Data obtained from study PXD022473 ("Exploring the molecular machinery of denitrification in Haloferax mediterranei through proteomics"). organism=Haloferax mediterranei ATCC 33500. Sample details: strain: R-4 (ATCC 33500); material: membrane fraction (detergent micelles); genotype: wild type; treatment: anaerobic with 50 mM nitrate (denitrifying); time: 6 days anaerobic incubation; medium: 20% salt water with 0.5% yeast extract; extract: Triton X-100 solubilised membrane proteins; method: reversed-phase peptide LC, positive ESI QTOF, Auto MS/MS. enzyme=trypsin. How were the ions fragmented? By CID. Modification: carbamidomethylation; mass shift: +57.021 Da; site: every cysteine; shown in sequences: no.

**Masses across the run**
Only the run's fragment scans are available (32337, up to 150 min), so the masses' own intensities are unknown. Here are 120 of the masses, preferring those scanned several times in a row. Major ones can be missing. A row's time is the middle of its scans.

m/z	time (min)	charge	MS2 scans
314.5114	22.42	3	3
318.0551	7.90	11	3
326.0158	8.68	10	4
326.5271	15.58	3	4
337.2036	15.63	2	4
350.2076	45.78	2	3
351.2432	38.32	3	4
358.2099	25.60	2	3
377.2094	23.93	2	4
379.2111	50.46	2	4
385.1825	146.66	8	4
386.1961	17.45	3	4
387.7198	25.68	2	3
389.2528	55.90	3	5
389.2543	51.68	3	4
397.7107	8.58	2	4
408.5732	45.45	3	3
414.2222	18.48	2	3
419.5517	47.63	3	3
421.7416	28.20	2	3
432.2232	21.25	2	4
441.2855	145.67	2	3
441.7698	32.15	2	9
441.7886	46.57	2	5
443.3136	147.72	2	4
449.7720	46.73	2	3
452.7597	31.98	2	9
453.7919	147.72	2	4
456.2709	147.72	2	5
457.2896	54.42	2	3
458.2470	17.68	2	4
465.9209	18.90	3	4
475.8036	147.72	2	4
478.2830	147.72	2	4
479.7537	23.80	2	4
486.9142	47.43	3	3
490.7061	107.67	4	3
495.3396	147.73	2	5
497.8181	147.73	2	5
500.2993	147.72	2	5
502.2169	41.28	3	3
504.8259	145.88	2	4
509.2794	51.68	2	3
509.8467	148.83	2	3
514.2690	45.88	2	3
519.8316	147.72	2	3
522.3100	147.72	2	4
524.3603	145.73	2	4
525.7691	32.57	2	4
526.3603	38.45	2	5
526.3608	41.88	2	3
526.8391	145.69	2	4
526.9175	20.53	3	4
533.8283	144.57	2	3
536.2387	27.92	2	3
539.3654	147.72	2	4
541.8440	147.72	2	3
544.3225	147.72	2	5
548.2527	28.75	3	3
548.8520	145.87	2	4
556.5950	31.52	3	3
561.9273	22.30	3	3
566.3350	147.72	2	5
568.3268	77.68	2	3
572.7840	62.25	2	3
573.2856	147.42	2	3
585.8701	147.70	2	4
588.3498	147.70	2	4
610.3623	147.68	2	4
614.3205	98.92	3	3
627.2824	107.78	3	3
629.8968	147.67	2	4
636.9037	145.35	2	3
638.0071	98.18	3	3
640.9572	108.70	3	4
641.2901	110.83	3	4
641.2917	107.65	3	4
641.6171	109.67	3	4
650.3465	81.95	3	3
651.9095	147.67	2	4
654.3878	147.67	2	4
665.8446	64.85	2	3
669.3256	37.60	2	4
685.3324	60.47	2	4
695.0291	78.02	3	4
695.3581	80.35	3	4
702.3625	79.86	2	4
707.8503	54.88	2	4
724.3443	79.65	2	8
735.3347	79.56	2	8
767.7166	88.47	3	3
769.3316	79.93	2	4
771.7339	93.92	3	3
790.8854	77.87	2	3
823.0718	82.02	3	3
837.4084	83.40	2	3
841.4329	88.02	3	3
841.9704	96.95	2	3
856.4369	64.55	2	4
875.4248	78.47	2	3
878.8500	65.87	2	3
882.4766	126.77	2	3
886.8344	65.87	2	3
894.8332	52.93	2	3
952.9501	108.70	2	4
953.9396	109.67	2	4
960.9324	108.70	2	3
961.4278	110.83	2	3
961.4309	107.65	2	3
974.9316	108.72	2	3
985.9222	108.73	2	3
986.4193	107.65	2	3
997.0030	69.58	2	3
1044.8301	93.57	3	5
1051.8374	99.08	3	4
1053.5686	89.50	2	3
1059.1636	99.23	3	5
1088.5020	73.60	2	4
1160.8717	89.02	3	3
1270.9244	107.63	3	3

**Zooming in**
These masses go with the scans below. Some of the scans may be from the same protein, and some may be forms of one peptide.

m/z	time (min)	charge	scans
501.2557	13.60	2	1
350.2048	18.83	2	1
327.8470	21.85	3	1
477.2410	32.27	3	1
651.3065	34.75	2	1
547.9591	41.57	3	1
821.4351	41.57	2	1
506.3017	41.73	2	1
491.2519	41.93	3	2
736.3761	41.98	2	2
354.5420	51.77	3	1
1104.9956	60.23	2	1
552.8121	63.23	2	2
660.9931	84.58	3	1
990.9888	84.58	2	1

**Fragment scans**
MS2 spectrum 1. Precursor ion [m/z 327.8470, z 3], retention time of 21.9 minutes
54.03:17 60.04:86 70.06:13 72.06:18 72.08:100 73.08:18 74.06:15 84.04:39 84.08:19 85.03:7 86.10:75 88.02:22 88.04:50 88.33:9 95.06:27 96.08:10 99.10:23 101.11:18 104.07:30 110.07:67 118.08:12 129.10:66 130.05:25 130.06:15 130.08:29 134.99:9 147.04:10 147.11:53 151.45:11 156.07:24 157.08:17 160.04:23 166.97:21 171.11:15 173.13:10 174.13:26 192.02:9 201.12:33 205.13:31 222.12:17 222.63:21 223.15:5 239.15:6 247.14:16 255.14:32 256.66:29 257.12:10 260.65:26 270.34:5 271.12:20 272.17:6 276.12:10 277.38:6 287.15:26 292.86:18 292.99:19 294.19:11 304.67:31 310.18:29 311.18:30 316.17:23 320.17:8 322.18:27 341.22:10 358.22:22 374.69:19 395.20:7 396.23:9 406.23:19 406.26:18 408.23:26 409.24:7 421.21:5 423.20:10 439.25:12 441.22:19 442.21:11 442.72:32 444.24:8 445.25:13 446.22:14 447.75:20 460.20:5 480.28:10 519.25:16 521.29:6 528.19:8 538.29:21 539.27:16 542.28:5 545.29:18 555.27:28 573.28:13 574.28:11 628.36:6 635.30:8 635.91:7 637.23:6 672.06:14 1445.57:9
Ion assignments:
* 60.04 = a1
* 72.08 = V immonium
* 74.06 = y1^2
* 84.04 = E-18 immonium
* 84.08 = K-17 immonium
* 86.10 = L/I immonium
* 88.04 = D immonium
* 101.11 = K immonium
* 130.08 = y1-17
* 147.11 = y1
* 205.13 = y3^2
* 222.63 = b4^2
* 287.15 = b5^2
* 310.18 = y2
* 374.69 = y6-18^2
* 409.24 = y3
* 444.24 = b4
* 447.75 = y7^2
* 538.29 = y4
* 545.29 = a5
* 555.27 = b5-18
* 573.28 = b5
* 635.30 = y5-18
Top hit: SKIDEVYK
How sure: 98%
Protein: proline dehydrogenase (yusM, I3R1E5)

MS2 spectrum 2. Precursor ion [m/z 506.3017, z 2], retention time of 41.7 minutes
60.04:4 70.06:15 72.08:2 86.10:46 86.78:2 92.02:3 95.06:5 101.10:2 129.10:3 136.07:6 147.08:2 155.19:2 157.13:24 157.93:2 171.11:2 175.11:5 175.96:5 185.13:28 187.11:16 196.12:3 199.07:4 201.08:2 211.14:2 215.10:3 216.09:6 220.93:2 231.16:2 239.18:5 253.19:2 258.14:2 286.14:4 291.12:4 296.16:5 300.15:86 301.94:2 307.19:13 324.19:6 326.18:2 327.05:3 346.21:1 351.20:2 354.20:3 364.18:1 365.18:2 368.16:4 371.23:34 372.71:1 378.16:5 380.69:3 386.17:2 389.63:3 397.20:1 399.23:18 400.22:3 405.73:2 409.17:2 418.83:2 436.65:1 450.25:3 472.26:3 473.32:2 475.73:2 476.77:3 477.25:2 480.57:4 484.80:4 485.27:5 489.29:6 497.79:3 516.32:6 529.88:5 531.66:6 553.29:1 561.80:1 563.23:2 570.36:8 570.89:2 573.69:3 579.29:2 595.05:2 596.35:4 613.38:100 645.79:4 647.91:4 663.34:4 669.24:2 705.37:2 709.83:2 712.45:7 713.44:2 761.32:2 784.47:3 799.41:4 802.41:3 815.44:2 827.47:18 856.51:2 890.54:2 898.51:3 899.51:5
Ion assignments:
* 70.06 = P immonium
* 72.08 = V immonium
* 86.10 = L/I immonium
* 157.13 = a2
* 185.13 = b2
* 187.11 = int(DV-28)
* 215.10 = int(DV)
* 286.14 = int(ADV)
* 300.15 = b3
* 307.19 = y5^2
* 326.18 = int(PGK[Carbamyl])
* 354.20 = b7-17^2
* 371.23 = a4
* 399.23 = b4
* 405.73 = y7-17^2
* 497.79 = precursor-17^2
* 516.32 = y4
* 596.35 = y5-17
* 613.38 = y5
* 712.45 = y6
* 827.47 = y7
* 898.51 = y8
Top hit: LADVPGK[Carbamyl]IR
How sure: 90%
Protein: proline dehydrogenase (yusM, I3R1E5)

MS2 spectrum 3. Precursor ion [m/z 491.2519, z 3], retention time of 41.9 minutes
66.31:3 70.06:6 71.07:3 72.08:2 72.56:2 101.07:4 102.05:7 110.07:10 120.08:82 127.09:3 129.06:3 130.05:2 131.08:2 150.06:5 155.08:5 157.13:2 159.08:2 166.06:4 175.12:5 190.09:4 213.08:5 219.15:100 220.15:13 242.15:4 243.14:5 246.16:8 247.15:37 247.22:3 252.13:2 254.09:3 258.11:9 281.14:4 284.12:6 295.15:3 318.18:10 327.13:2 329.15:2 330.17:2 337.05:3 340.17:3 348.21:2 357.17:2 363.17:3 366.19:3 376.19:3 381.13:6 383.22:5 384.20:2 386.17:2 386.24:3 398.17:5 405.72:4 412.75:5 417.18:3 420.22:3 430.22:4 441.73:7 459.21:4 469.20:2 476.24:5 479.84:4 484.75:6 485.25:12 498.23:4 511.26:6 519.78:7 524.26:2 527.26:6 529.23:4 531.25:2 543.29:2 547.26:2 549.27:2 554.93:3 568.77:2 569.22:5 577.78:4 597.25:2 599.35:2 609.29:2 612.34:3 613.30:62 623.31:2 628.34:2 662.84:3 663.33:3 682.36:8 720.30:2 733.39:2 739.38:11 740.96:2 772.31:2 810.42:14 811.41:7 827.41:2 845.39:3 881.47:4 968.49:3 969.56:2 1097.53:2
Ion assignments:
* 72.08 = V immonium
* 110.07 = H immonium
* 120.08 = F immonium
* 159.08 = int(SA)
* 175.12 = y1
* 219.15 = a2
* 246.16 = y2
* 247.15 = b2
* 258.11 = int(AGE)
* 318.18 = b3
* 366.19 = y3-17
* 383.22 = y3
* 405.72 = y8^2
* 476.24 = y10-17^2
* 484.75 = y10^2
* 485.25 = precursor-18^3
* 549.27 = y11^2
* 568.77 = y12-18^2
* 577.78 = y12^2
* 613.30 = y13^2
* 662.84 = y14^2
* 682.36 = y6
* 739.38 = y7
* 810.42 = y8
* 881.47 = y9
* 968.49 = y10
* 1097.53 = y11
Top hit: FVAGESAAGALDHAR
How sure: 90%
Protein: proline dehydrogenase (yusM, I3R1E5)

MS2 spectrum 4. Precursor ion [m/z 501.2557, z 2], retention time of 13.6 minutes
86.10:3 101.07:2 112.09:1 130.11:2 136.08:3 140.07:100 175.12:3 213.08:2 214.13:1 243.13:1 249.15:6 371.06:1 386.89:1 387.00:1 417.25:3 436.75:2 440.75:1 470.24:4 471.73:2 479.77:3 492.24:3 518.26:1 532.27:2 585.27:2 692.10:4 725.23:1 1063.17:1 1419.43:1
Ion assignments:
* 86.10 = L/I immonium
* 112.09 = R-17 immonium
* 175.12 = y1
* 417.25 = y3
* 470.24 = b4
* 492.24 = precursor-18^2
* 532.27 = y4
* 585.27 = b5
Top hit: RTPDDLER
How sure: 90%
Protein: proline dehydrogenase (yusM, I3R1E5)

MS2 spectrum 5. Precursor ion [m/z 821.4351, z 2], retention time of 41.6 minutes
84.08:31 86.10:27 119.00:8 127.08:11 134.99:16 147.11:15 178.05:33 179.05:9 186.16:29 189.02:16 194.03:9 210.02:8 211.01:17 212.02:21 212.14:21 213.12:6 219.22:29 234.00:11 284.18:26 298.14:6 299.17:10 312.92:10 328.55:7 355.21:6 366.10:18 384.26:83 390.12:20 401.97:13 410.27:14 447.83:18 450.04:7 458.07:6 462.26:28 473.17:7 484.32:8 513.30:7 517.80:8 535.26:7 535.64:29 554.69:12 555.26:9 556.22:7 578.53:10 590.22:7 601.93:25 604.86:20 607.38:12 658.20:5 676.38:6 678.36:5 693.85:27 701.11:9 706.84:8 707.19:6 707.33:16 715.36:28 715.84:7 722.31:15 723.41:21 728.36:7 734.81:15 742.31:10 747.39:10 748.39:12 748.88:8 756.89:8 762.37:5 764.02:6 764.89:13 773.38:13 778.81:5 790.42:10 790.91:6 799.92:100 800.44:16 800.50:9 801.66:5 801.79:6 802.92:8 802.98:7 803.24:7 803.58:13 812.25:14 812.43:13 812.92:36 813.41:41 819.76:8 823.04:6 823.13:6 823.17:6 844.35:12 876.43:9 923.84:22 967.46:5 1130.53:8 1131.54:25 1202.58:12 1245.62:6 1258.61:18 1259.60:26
Ion assignments:
* 86.10 = L/I immonium
* 284.18 = y2
* 298.14 = int(EPA)
* 355.21 = y3
* 384.26 = b3
* 706.84 = y13-17^2
* 715.36 = y13^2
* 723.41 = y7
* 748.39 = b14^2
* 764.89 = y14^2
* 773.38 = b7-17
* 790.42 = b7
* 812.43 = precursor-18^2
* 812.92 = precursor-17^2
* 1130.53 = y10
* 1258.61 = y12
* 1259.60 = y12+i
Top hit: LVK[Carbamyl]GAYDEPASIAHK
How sure: 90%
Protein: proline dehydrogenase (yusM, I3R1E5)

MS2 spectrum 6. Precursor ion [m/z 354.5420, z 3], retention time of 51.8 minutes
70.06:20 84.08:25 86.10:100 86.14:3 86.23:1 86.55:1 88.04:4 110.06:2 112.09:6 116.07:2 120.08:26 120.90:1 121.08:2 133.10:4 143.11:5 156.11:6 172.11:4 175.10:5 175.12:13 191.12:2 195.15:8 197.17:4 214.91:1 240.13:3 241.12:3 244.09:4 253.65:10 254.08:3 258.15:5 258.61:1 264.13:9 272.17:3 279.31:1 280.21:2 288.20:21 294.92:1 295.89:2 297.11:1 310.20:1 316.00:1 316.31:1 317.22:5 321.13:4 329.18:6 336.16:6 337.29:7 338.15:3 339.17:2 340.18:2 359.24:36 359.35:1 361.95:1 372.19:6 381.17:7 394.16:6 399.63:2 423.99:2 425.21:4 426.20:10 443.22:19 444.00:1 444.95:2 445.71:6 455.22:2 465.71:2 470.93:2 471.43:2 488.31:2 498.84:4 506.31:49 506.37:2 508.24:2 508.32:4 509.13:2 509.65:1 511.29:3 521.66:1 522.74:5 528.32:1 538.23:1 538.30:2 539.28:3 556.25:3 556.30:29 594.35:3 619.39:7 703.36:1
Ion assignments:
* 84.08 = K-17 immonium
* 86.10 = L/I immonium
* 112.09 = R-17 immonium
* 120.08 = F immonium
* 175.12 = y1
* 240.13 = b2-18
* 241.12 = b2-17
* 244.09 = int(EN)
* 258.15 = b2
* 288.20 = y2
* 310.20 = y5^2
* 359.24 = y3
* 372.19 = b3
* 425.21 = b4-18
* 426.20 = b4-17
* 443.22 = b4
* 506.31 = y4
* 538.30 = b5-18
* 539.28 = b5-17
* 556.30 = b5
* 619.39 = y5
Top hit: KENALFALR
How sure: 99%
Protein: proline dehydrogenase (yusM, I3R1E5)

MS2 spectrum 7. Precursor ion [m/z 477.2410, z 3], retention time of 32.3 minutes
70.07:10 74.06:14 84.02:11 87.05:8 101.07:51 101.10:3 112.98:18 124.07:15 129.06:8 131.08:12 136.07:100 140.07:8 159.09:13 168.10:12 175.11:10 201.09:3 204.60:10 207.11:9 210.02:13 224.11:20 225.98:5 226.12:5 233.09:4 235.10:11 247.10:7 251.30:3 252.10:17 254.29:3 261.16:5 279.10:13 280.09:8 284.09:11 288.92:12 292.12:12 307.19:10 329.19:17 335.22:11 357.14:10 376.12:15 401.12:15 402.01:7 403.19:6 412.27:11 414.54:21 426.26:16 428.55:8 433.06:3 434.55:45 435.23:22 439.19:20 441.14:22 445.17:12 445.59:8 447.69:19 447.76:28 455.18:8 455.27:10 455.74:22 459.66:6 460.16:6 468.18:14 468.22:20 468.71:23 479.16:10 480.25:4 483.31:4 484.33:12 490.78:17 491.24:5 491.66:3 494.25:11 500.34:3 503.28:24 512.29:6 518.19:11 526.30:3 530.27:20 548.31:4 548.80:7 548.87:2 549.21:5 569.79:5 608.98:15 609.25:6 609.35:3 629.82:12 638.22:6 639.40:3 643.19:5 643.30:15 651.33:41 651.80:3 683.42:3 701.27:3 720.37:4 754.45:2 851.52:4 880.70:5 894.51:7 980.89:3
Ion assignments:
* 70.07 = P immonium
* 101.07 = a2
* 129.06 = b2
* 136.07 = Y immonium
* 434.55 = y11^3
* 447.76 = y8^2
* 455.27 = y3
* 503.28 = y9-18^2
* 512.29 = y9^2
* 518.19 = b5-18
* 526.30 = y4
* 569.79 = y10^2
* 639.40 = y5
* 651.33 = y11^2
* 894.51 = y8
Top hit: GAYDEPASIAHKK[Carbamyl]
How sure: 60%
Runners-up: GAYDEPASIAHK[Carbamyl]K, 20%
These differ only in where the modification sits.
Protein: proline dehydrogenase (yusM, I3R1E5), if the peptide is right

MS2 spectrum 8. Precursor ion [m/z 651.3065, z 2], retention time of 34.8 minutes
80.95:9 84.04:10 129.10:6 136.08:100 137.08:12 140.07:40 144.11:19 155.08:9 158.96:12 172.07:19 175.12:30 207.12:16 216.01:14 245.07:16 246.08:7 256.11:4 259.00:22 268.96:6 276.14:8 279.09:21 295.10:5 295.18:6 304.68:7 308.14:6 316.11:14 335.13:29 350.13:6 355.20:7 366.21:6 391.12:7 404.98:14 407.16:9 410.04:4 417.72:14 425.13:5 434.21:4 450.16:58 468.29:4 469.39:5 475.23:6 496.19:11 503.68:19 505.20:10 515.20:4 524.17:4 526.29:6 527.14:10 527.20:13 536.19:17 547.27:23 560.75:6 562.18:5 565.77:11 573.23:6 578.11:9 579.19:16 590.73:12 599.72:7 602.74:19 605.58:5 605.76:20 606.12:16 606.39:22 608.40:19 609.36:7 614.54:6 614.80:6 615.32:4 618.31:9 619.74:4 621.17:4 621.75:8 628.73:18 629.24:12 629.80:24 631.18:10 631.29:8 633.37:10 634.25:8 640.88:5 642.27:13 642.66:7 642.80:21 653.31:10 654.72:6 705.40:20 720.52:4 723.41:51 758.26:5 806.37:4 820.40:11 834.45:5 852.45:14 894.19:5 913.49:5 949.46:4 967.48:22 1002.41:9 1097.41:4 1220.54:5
Against scan 5, the neutral mass is about 340.26 Da lighter. The peaks in common include scan 5's y3 and y7. Shifted by that mass: scan 5's b7 to 450.16 (b4 here).
Ion assignments:
* 84.04 = E-18 immonium
* 129.10 = y1-18
* 136.08 = Y immonium
* 172.07 = b2
* 304.68 = y6-18^2
* 335.13 = b3
* 355.20 = y3
* 417.72 = y8-18^2
* 450.16 = b4
* 468.29 = y4
* 475.23 = y9-18^2
* 565.77 = y10^2
* 579.19 = b5
* 642.80 = precursor-17^2
* 705.40 = y7-18
* 723.41 = y7
* 834.45 = y8-18
* 852.45 = y8
* 949.46 = y9-18
* 967.48 = y9
Top hit: [Carbamyl]-GAYDEPASIAHK
How sure: 85%
Protein: proline dehydrogenase (yusM, I3R1E5)

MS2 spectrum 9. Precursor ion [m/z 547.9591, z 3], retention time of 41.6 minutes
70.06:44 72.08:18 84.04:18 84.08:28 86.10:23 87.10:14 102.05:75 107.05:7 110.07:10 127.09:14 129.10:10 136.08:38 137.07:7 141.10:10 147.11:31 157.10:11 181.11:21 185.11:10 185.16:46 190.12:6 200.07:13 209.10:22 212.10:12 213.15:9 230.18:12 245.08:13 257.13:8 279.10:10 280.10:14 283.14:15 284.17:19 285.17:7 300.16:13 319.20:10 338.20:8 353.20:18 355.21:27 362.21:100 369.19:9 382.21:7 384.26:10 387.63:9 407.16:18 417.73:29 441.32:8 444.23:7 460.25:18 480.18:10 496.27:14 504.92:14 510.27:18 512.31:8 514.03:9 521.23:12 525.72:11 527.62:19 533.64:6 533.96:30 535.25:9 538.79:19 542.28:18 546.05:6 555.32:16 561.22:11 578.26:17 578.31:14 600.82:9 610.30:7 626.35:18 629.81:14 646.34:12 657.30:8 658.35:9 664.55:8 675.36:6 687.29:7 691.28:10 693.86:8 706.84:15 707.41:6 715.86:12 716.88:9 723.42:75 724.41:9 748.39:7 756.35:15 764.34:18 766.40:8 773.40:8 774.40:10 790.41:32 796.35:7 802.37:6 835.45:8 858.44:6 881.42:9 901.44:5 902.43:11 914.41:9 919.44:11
Same neutral mass as scan 5, in a different charge state and at about the same time. A modification may sit on another residue here, which would move the fragments between the two sites. Shared peaks include scan 5's b3, b7, b14^2, y2, y3 and y7.
Ion assignments:
* 70.06 = P immonium
* 72.08 = V immonium
* 84.04 = E-18 immonium
* 84.08 = K-17 immonium
* 86.10 = L/I immonium
* 102.05 = E immonium
* 110.07 = H immonium
* 129.10 = a1
* 136.08 = Y immonium
* 147.11 = y1
* 284.17 = y2
* 338.20 = b6^2
* 353.20 = y7-18^2
* 355.21 = y3
* 362.21 = y7^2
* 384.26 = b3
* 407.16 = int(GAYD)
* 417.73 = y8-18^2
* 512.31 = b5
* 542.28 = precursor-17^3
* 555.32 = y5
* 626.35 = y6
* 629.81 = y12^2
* 658.35 = b6-17
* 693.86 = y13^2
* 723.42 = y7
* 748.39 = b14^2
* 790.41 = b7
* 901.44 = b8-18
* 902.43 = b8-17
* 919.44 = b8
Top hit: [Carbamyl]-LVKGAYDEPASIAHK
How sure: 80%
Protein: proline dehydrogenase (yusM, I3R1E5), if the peptide is right

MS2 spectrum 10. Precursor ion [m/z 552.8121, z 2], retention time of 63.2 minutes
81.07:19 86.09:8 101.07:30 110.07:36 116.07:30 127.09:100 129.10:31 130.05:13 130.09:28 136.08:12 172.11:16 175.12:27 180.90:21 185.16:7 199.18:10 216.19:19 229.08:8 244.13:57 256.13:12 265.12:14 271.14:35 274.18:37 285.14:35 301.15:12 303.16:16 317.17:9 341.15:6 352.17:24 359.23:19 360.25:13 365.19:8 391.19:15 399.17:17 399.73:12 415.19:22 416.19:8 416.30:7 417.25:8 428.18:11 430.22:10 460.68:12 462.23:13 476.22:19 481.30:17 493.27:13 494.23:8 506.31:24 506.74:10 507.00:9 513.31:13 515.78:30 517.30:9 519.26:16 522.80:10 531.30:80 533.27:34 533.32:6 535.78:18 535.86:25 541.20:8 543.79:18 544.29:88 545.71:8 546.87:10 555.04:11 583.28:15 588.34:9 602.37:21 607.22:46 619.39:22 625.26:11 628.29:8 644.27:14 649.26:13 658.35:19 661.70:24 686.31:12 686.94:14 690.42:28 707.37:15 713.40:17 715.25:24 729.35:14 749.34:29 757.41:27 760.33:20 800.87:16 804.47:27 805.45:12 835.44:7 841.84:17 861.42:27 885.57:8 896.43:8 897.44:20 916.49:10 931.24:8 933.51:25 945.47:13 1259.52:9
Against scan 6, the neutral mass is about 43.01 Da heavier. Shared peaks include scan 6's y1, y4 and y5. Shifted by that mass: that scan's b2 to 301.15, b3 to 415.19.
Ion assignments:
* 175.12 = y1
* 301.15 = b2
* 415.19 = b3
* 506.31 = y4
* 544.29 = precursor-17^2
* 602.37 = y5-17
* 619.39 = y5
* 690.42 = y6
* 729.35 = b6-17
* 804.47 = y7
* 916.49 = y8-17
* 933.51 = y8
Top hit: K[Carbamyl]ENALFALR
How sure: 90%
Protein: proline dehydrogenase (yusM, I3R1E5)

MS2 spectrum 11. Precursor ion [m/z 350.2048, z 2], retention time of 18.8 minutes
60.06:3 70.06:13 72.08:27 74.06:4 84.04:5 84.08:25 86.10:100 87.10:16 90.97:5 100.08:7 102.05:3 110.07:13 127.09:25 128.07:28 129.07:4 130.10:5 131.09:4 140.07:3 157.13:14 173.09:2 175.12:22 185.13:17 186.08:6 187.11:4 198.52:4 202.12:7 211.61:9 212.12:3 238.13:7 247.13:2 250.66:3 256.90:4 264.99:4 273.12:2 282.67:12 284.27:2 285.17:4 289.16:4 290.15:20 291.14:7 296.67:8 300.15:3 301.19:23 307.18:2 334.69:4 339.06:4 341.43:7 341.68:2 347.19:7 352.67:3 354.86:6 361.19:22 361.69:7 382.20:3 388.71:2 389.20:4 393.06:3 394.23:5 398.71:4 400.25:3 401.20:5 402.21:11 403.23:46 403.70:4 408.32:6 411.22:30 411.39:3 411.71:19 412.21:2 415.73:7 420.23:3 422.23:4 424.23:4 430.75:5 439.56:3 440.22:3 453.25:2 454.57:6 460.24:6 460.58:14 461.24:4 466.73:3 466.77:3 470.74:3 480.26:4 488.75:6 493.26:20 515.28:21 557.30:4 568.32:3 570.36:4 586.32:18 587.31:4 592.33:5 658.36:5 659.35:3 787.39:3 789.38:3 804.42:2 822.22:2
Relative to scan 2, this peptide measures about 312.19 Da lighter. Recurring here: that scan's b2 and b3. Moved by the same mass: that scan's y5 to 301.19 (y3 here), y6 to 400.25 (y4 here), y7 to 515.28 (y5 here), y8 to 586.32 (y6 here).
Ion assignments:
* 70.06 = P immonium
* 72.08 = V immonium
* 84.08 = K-17 immonium
* 86.10 = L/I immonium
* 87.10 = L/I immonium+i
* 157.13 = a2
* 185.13 = b2
* 187.11 = y2-17
* 300.15 = b3
* 301.19 = y3
* 400.25 = y4
* 515.28 = y5
* 568.32 = y6-18
* 586.32 = y6
Top hit: LADVPGK
How sure: 95%
Protein: proline dehydrogenase (yusM, I3R1E5)

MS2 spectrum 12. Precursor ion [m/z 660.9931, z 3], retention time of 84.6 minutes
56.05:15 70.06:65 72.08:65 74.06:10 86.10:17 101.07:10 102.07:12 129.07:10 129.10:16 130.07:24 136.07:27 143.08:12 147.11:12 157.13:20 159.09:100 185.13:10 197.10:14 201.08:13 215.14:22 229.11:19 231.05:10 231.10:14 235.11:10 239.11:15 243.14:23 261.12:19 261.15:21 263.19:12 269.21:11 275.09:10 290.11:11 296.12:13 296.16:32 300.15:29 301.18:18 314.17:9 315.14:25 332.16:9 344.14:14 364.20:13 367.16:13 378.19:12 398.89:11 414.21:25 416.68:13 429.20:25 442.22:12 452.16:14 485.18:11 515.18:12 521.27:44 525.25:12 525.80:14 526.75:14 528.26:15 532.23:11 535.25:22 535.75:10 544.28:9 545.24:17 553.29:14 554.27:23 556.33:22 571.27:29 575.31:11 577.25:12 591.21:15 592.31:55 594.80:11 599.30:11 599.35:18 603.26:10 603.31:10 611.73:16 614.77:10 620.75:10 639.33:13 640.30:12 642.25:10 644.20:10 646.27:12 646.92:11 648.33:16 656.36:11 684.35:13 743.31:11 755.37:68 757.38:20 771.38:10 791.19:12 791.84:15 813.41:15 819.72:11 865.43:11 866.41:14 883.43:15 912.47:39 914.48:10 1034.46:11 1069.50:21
Ion assignments:
* 70.06 = P immonium
* 72.08 = V immonium
* 86.10 = L/I immonium
* 129.10 = y1-18
* 136.07 = Y immonium
* 147.11 = y1
* 159.09 = W immonium
* 185.13 = int(LA)
* 201.08 = int(AE)
* 215.14 = a2
* 235.11 = int(YA)
* 243.14 = b2
* 261.12 = int(PY)
* 261.15 = y3
* 296.16 = b3-18
* 300.15 = int(EGI)
* 314.17 = b3
* 332.16 = int(YAP)
* 378.19 = y7^2
* 414.21 = int(VWQ)
* 442.22 = y8^2
* 521.27 = y5
* 526.75 = y9-17^2
* 535.25 = y9^2
* 571.27 = b6
* 592.31 = y6
* 640.30 = y11-18^2
* 656.36 = a7
* 684.35 = b7
* 755.37 = y7
* 813.41 = b8
* 866.41 = y8-17
* 883.43 = y8
* 912.47 = b9
* 1069.50 = y9
Top hit: ELAAEGIEVWQYAPYGGK
How sure: 99%
Protein: proline dehydrogenase (yusM, I3R1E5)

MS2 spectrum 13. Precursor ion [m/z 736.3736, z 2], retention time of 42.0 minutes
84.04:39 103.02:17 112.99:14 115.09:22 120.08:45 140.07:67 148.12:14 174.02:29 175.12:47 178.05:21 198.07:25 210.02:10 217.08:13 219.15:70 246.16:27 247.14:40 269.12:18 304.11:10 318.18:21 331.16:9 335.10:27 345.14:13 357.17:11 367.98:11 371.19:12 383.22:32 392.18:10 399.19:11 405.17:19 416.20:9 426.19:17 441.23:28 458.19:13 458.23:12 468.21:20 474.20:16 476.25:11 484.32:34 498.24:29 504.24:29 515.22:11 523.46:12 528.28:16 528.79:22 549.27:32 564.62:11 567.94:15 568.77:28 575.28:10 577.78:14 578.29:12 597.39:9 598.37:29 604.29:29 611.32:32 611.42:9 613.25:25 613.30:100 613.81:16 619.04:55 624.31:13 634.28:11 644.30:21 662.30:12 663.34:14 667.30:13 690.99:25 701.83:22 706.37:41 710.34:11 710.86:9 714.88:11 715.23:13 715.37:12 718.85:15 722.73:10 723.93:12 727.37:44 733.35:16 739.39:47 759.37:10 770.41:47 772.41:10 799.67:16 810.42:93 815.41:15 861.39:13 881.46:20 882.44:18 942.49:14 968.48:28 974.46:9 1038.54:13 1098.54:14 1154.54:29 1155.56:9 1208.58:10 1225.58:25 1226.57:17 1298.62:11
The same neutral mass as scan 3, at another charge and at about the same time. Recurring here: that scan's y3, y7, y8, y9, y10, y11^2, y12^2 and y13^2.
Ion assignments:
* 84.04 = E-18 immonium
* 120.08 = F immonium
* 175.12 = y1
* 219.15 = a2
* 246.16 = y2
* 247.14 = b2
* 318.18 = b3
* 345.14 = int(AGES)
* 383.22 = y3
* 441.23 = y9^2
* 476.25 = a5
* 498.24 = y4
* 504.24 = b5
* 549.27 = y11^2
* 568.77 = y12-18^2
* 577.78 = y12^2
* 604.29 = y13-18^2
* 611.32 = y5
* 613.30 = y13^2
* 644.30 = b7-18
* 662.30 = b7
* 727.37 = precursor-18^2
* 733.35 = b8
* 739.39 = y7
* 810.42 = y8
* 861.39 = b10
* 881.46 = y9
* 968.48 = y10
* 1154.54 = y12
* 1208.58 = b13-18
* 1225.58 = y13
* 1226.57 = b13
Top hit: FVAGESAAGALDHAR
How sure: 90%
Protein: proline dehydrogenase (yusM, I3R1E5)

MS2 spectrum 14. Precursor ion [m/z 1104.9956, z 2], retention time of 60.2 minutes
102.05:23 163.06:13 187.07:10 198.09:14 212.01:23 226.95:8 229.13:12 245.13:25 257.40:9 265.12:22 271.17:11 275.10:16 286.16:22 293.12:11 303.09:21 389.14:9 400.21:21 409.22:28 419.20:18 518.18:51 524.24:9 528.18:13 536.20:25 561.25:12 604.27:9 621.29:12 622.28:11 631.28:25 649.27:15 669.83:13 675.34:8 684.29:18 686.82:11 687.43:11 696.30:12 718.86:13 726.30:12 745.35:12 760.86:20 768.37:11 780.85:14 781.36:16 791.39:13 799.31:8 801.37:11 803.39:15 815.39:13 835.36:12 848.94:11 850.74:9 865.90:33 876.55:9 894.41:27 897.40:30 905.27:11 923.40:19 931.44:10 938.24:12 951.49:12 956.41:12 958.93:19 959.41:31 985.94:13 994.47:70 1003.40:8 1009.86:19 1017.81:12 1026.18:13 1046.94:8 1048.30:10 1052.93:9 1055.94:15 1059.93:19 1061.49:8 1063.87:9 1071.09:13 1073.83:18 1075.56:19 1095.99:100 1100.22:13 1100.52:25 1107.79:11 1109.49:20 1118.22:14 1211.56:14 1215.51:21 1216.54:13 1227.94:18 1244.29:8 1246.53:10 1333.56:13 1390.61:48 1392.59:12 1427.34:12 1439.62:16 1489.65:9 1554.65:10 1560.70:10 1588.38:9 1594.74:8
Ion assignments:
* 102.05 = a1
* 229.13 = y2-17
* 265.12 = a2
* 275.10 = b2-18
* 293.12 = b2
* 409.22 = y3
* 518.18 = b5-18
* 524.24 = y4
* 536.20 = b5
* 621.29 = a6
* 631.28 = b6-18
* 649.27 = b6
* 745.35 = y13^2
* 768.37 = y6
* 780.85 = y14^2
* 801.37 = b8-18
* 865.90 = y16^2
* 894.41 = y17^2
* 897.40 = y7
* 958.93 = y18^2
* 994.47 = y8
* 1095.99 = precursor-18^2
* 1100.52 = b11
* 1109.49 = y9
* 1215.51 = b12
* 1246.53 = y10
* 1333.56 = y11
* 1390.61 = y12
* 1489.65 = y13
* 1554.65 = b15-18
* 1560.70 = y14
Top hit: EYEGGIAVGSHDPEMIDYAR
How sure: 99%
Protein: proline dehydrogenase (yusM, I3R1E5)

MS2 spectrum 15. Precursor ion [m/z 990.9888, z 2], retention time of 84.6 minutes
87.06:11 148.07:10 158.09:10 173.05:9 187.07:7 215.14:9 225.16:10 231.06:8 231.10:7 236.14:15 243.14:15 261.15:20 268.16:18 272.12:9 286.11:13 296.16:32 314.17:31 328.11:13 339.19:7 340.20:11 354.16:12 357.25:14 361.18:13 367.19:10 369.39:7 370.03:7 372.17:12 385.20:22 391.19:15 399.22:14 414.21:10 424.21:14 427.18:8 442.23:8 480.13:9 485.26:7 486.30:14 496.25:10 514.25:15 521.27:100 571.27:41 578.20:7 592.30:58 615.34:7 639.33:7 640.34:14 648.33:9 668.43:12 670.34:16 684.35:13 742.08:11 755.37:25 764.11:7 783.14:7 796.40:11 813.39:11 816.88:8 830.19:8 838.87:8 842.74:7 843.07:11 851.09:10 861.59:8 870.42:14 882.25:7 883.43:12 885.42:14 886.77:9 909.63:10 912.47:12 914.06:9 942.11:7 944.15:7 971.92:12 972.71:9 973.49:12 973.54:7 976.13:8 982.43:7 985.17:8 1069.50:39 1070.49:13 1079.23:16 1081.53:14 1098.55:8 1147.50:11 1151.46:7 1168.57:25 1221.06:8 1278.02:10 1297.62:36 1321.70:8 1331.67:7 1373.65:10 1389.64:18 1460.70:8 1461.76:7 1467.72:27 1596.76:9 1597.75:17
Same neutral mass as scan 12, at another charge and at about the same time. The peaks in common include that scan's b8, b9, y3, y5, y6, y7, y8 and y9.
Ion assignments:
* 187.07 = int(EG)
* 215.14 = a2
* 243.14 = b2
* 261.15 = y3
* 272.12 = int(AAE)
* 296.16 = b3-18
* 314.17 = b3
* 367.19 = b4-18
* 385.20 = b4
* 399.22 = int(GIEV)
* 414.21 = int(VWQ)
* 424.21 = y4
* 496.25 = b5-18
* 514.25 = b5
* 521.27 = y5
* 571.27 = b6
* 592.30 = y6
* 684.35 = b7
* 755.37 = y7
* 813.39 = b8
* 883.43 = y8
* 912.47 = b9
* 1069.50 = y9
* 1098.55 = b10
* 1168.57 = y10
* 1297.62 = y11
* 1389.64 = b12
* 1460.70 = b13
* 1467.72 = y13
* 1596.76 = y14
* 1597.75 = y14+i
Top hit: ELAAEGIEVWQYAPYGGK
How sure: 99%
Protein: proline dehydrogenase (yusM, I3R1E5)

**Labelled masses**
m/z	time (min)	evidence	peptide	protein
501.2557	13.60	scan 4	RTPDDLER	yusM
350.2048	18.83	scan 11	LADVPGK	yusM
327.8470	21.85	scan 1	SKIDEVYK	yusM
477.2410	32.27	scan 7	GAYDEPASIAHKK[Carbamyl] (uncertain)	yusM, if the peptide is right
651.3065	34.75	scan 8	[Carbamyl]-GAYDEPASIAHK	yusM
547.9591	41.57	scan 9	[Carbamyl]-LVKGAYDEPASIAHK (uncertain)	yusM, if the peptide is right
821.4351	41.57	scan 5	LVK[Carbamyl]GAYDEPASIAHK	yusM
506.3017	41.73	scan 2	LADVPGK[Carbamyl]IR	yusM
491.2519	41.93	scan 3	FVAGESAAGALDHAR	yusM
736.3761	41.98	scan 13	FVAGESAAGALDHAR	yusM
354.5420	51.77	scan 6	KENALFALR	yusM
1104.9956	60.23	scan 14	EYEGGIAVGSHDPEMIDYAR	yusM
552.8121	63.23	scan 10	K[Carbamyl]ENALFALR	yusM
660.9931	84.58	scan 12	ELAAEGIEVWQYAPYGGK	yusM
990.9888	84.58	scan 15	ELAAEGIEVWQYAPYGGK	yusM

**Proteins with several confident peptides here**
- Scans 1, 2, 3, 4, 5, 6, 8, 10, 11, 12, 13, 14 and 15: 10 peptides of proline dehydrogenase (yusM, I3R1E5). These scans cover residues 9-23, 142-173, 176-183, 192-211, 236-253 and 266-274 of its 279 residues. Scans 7 and 9 may belong here too.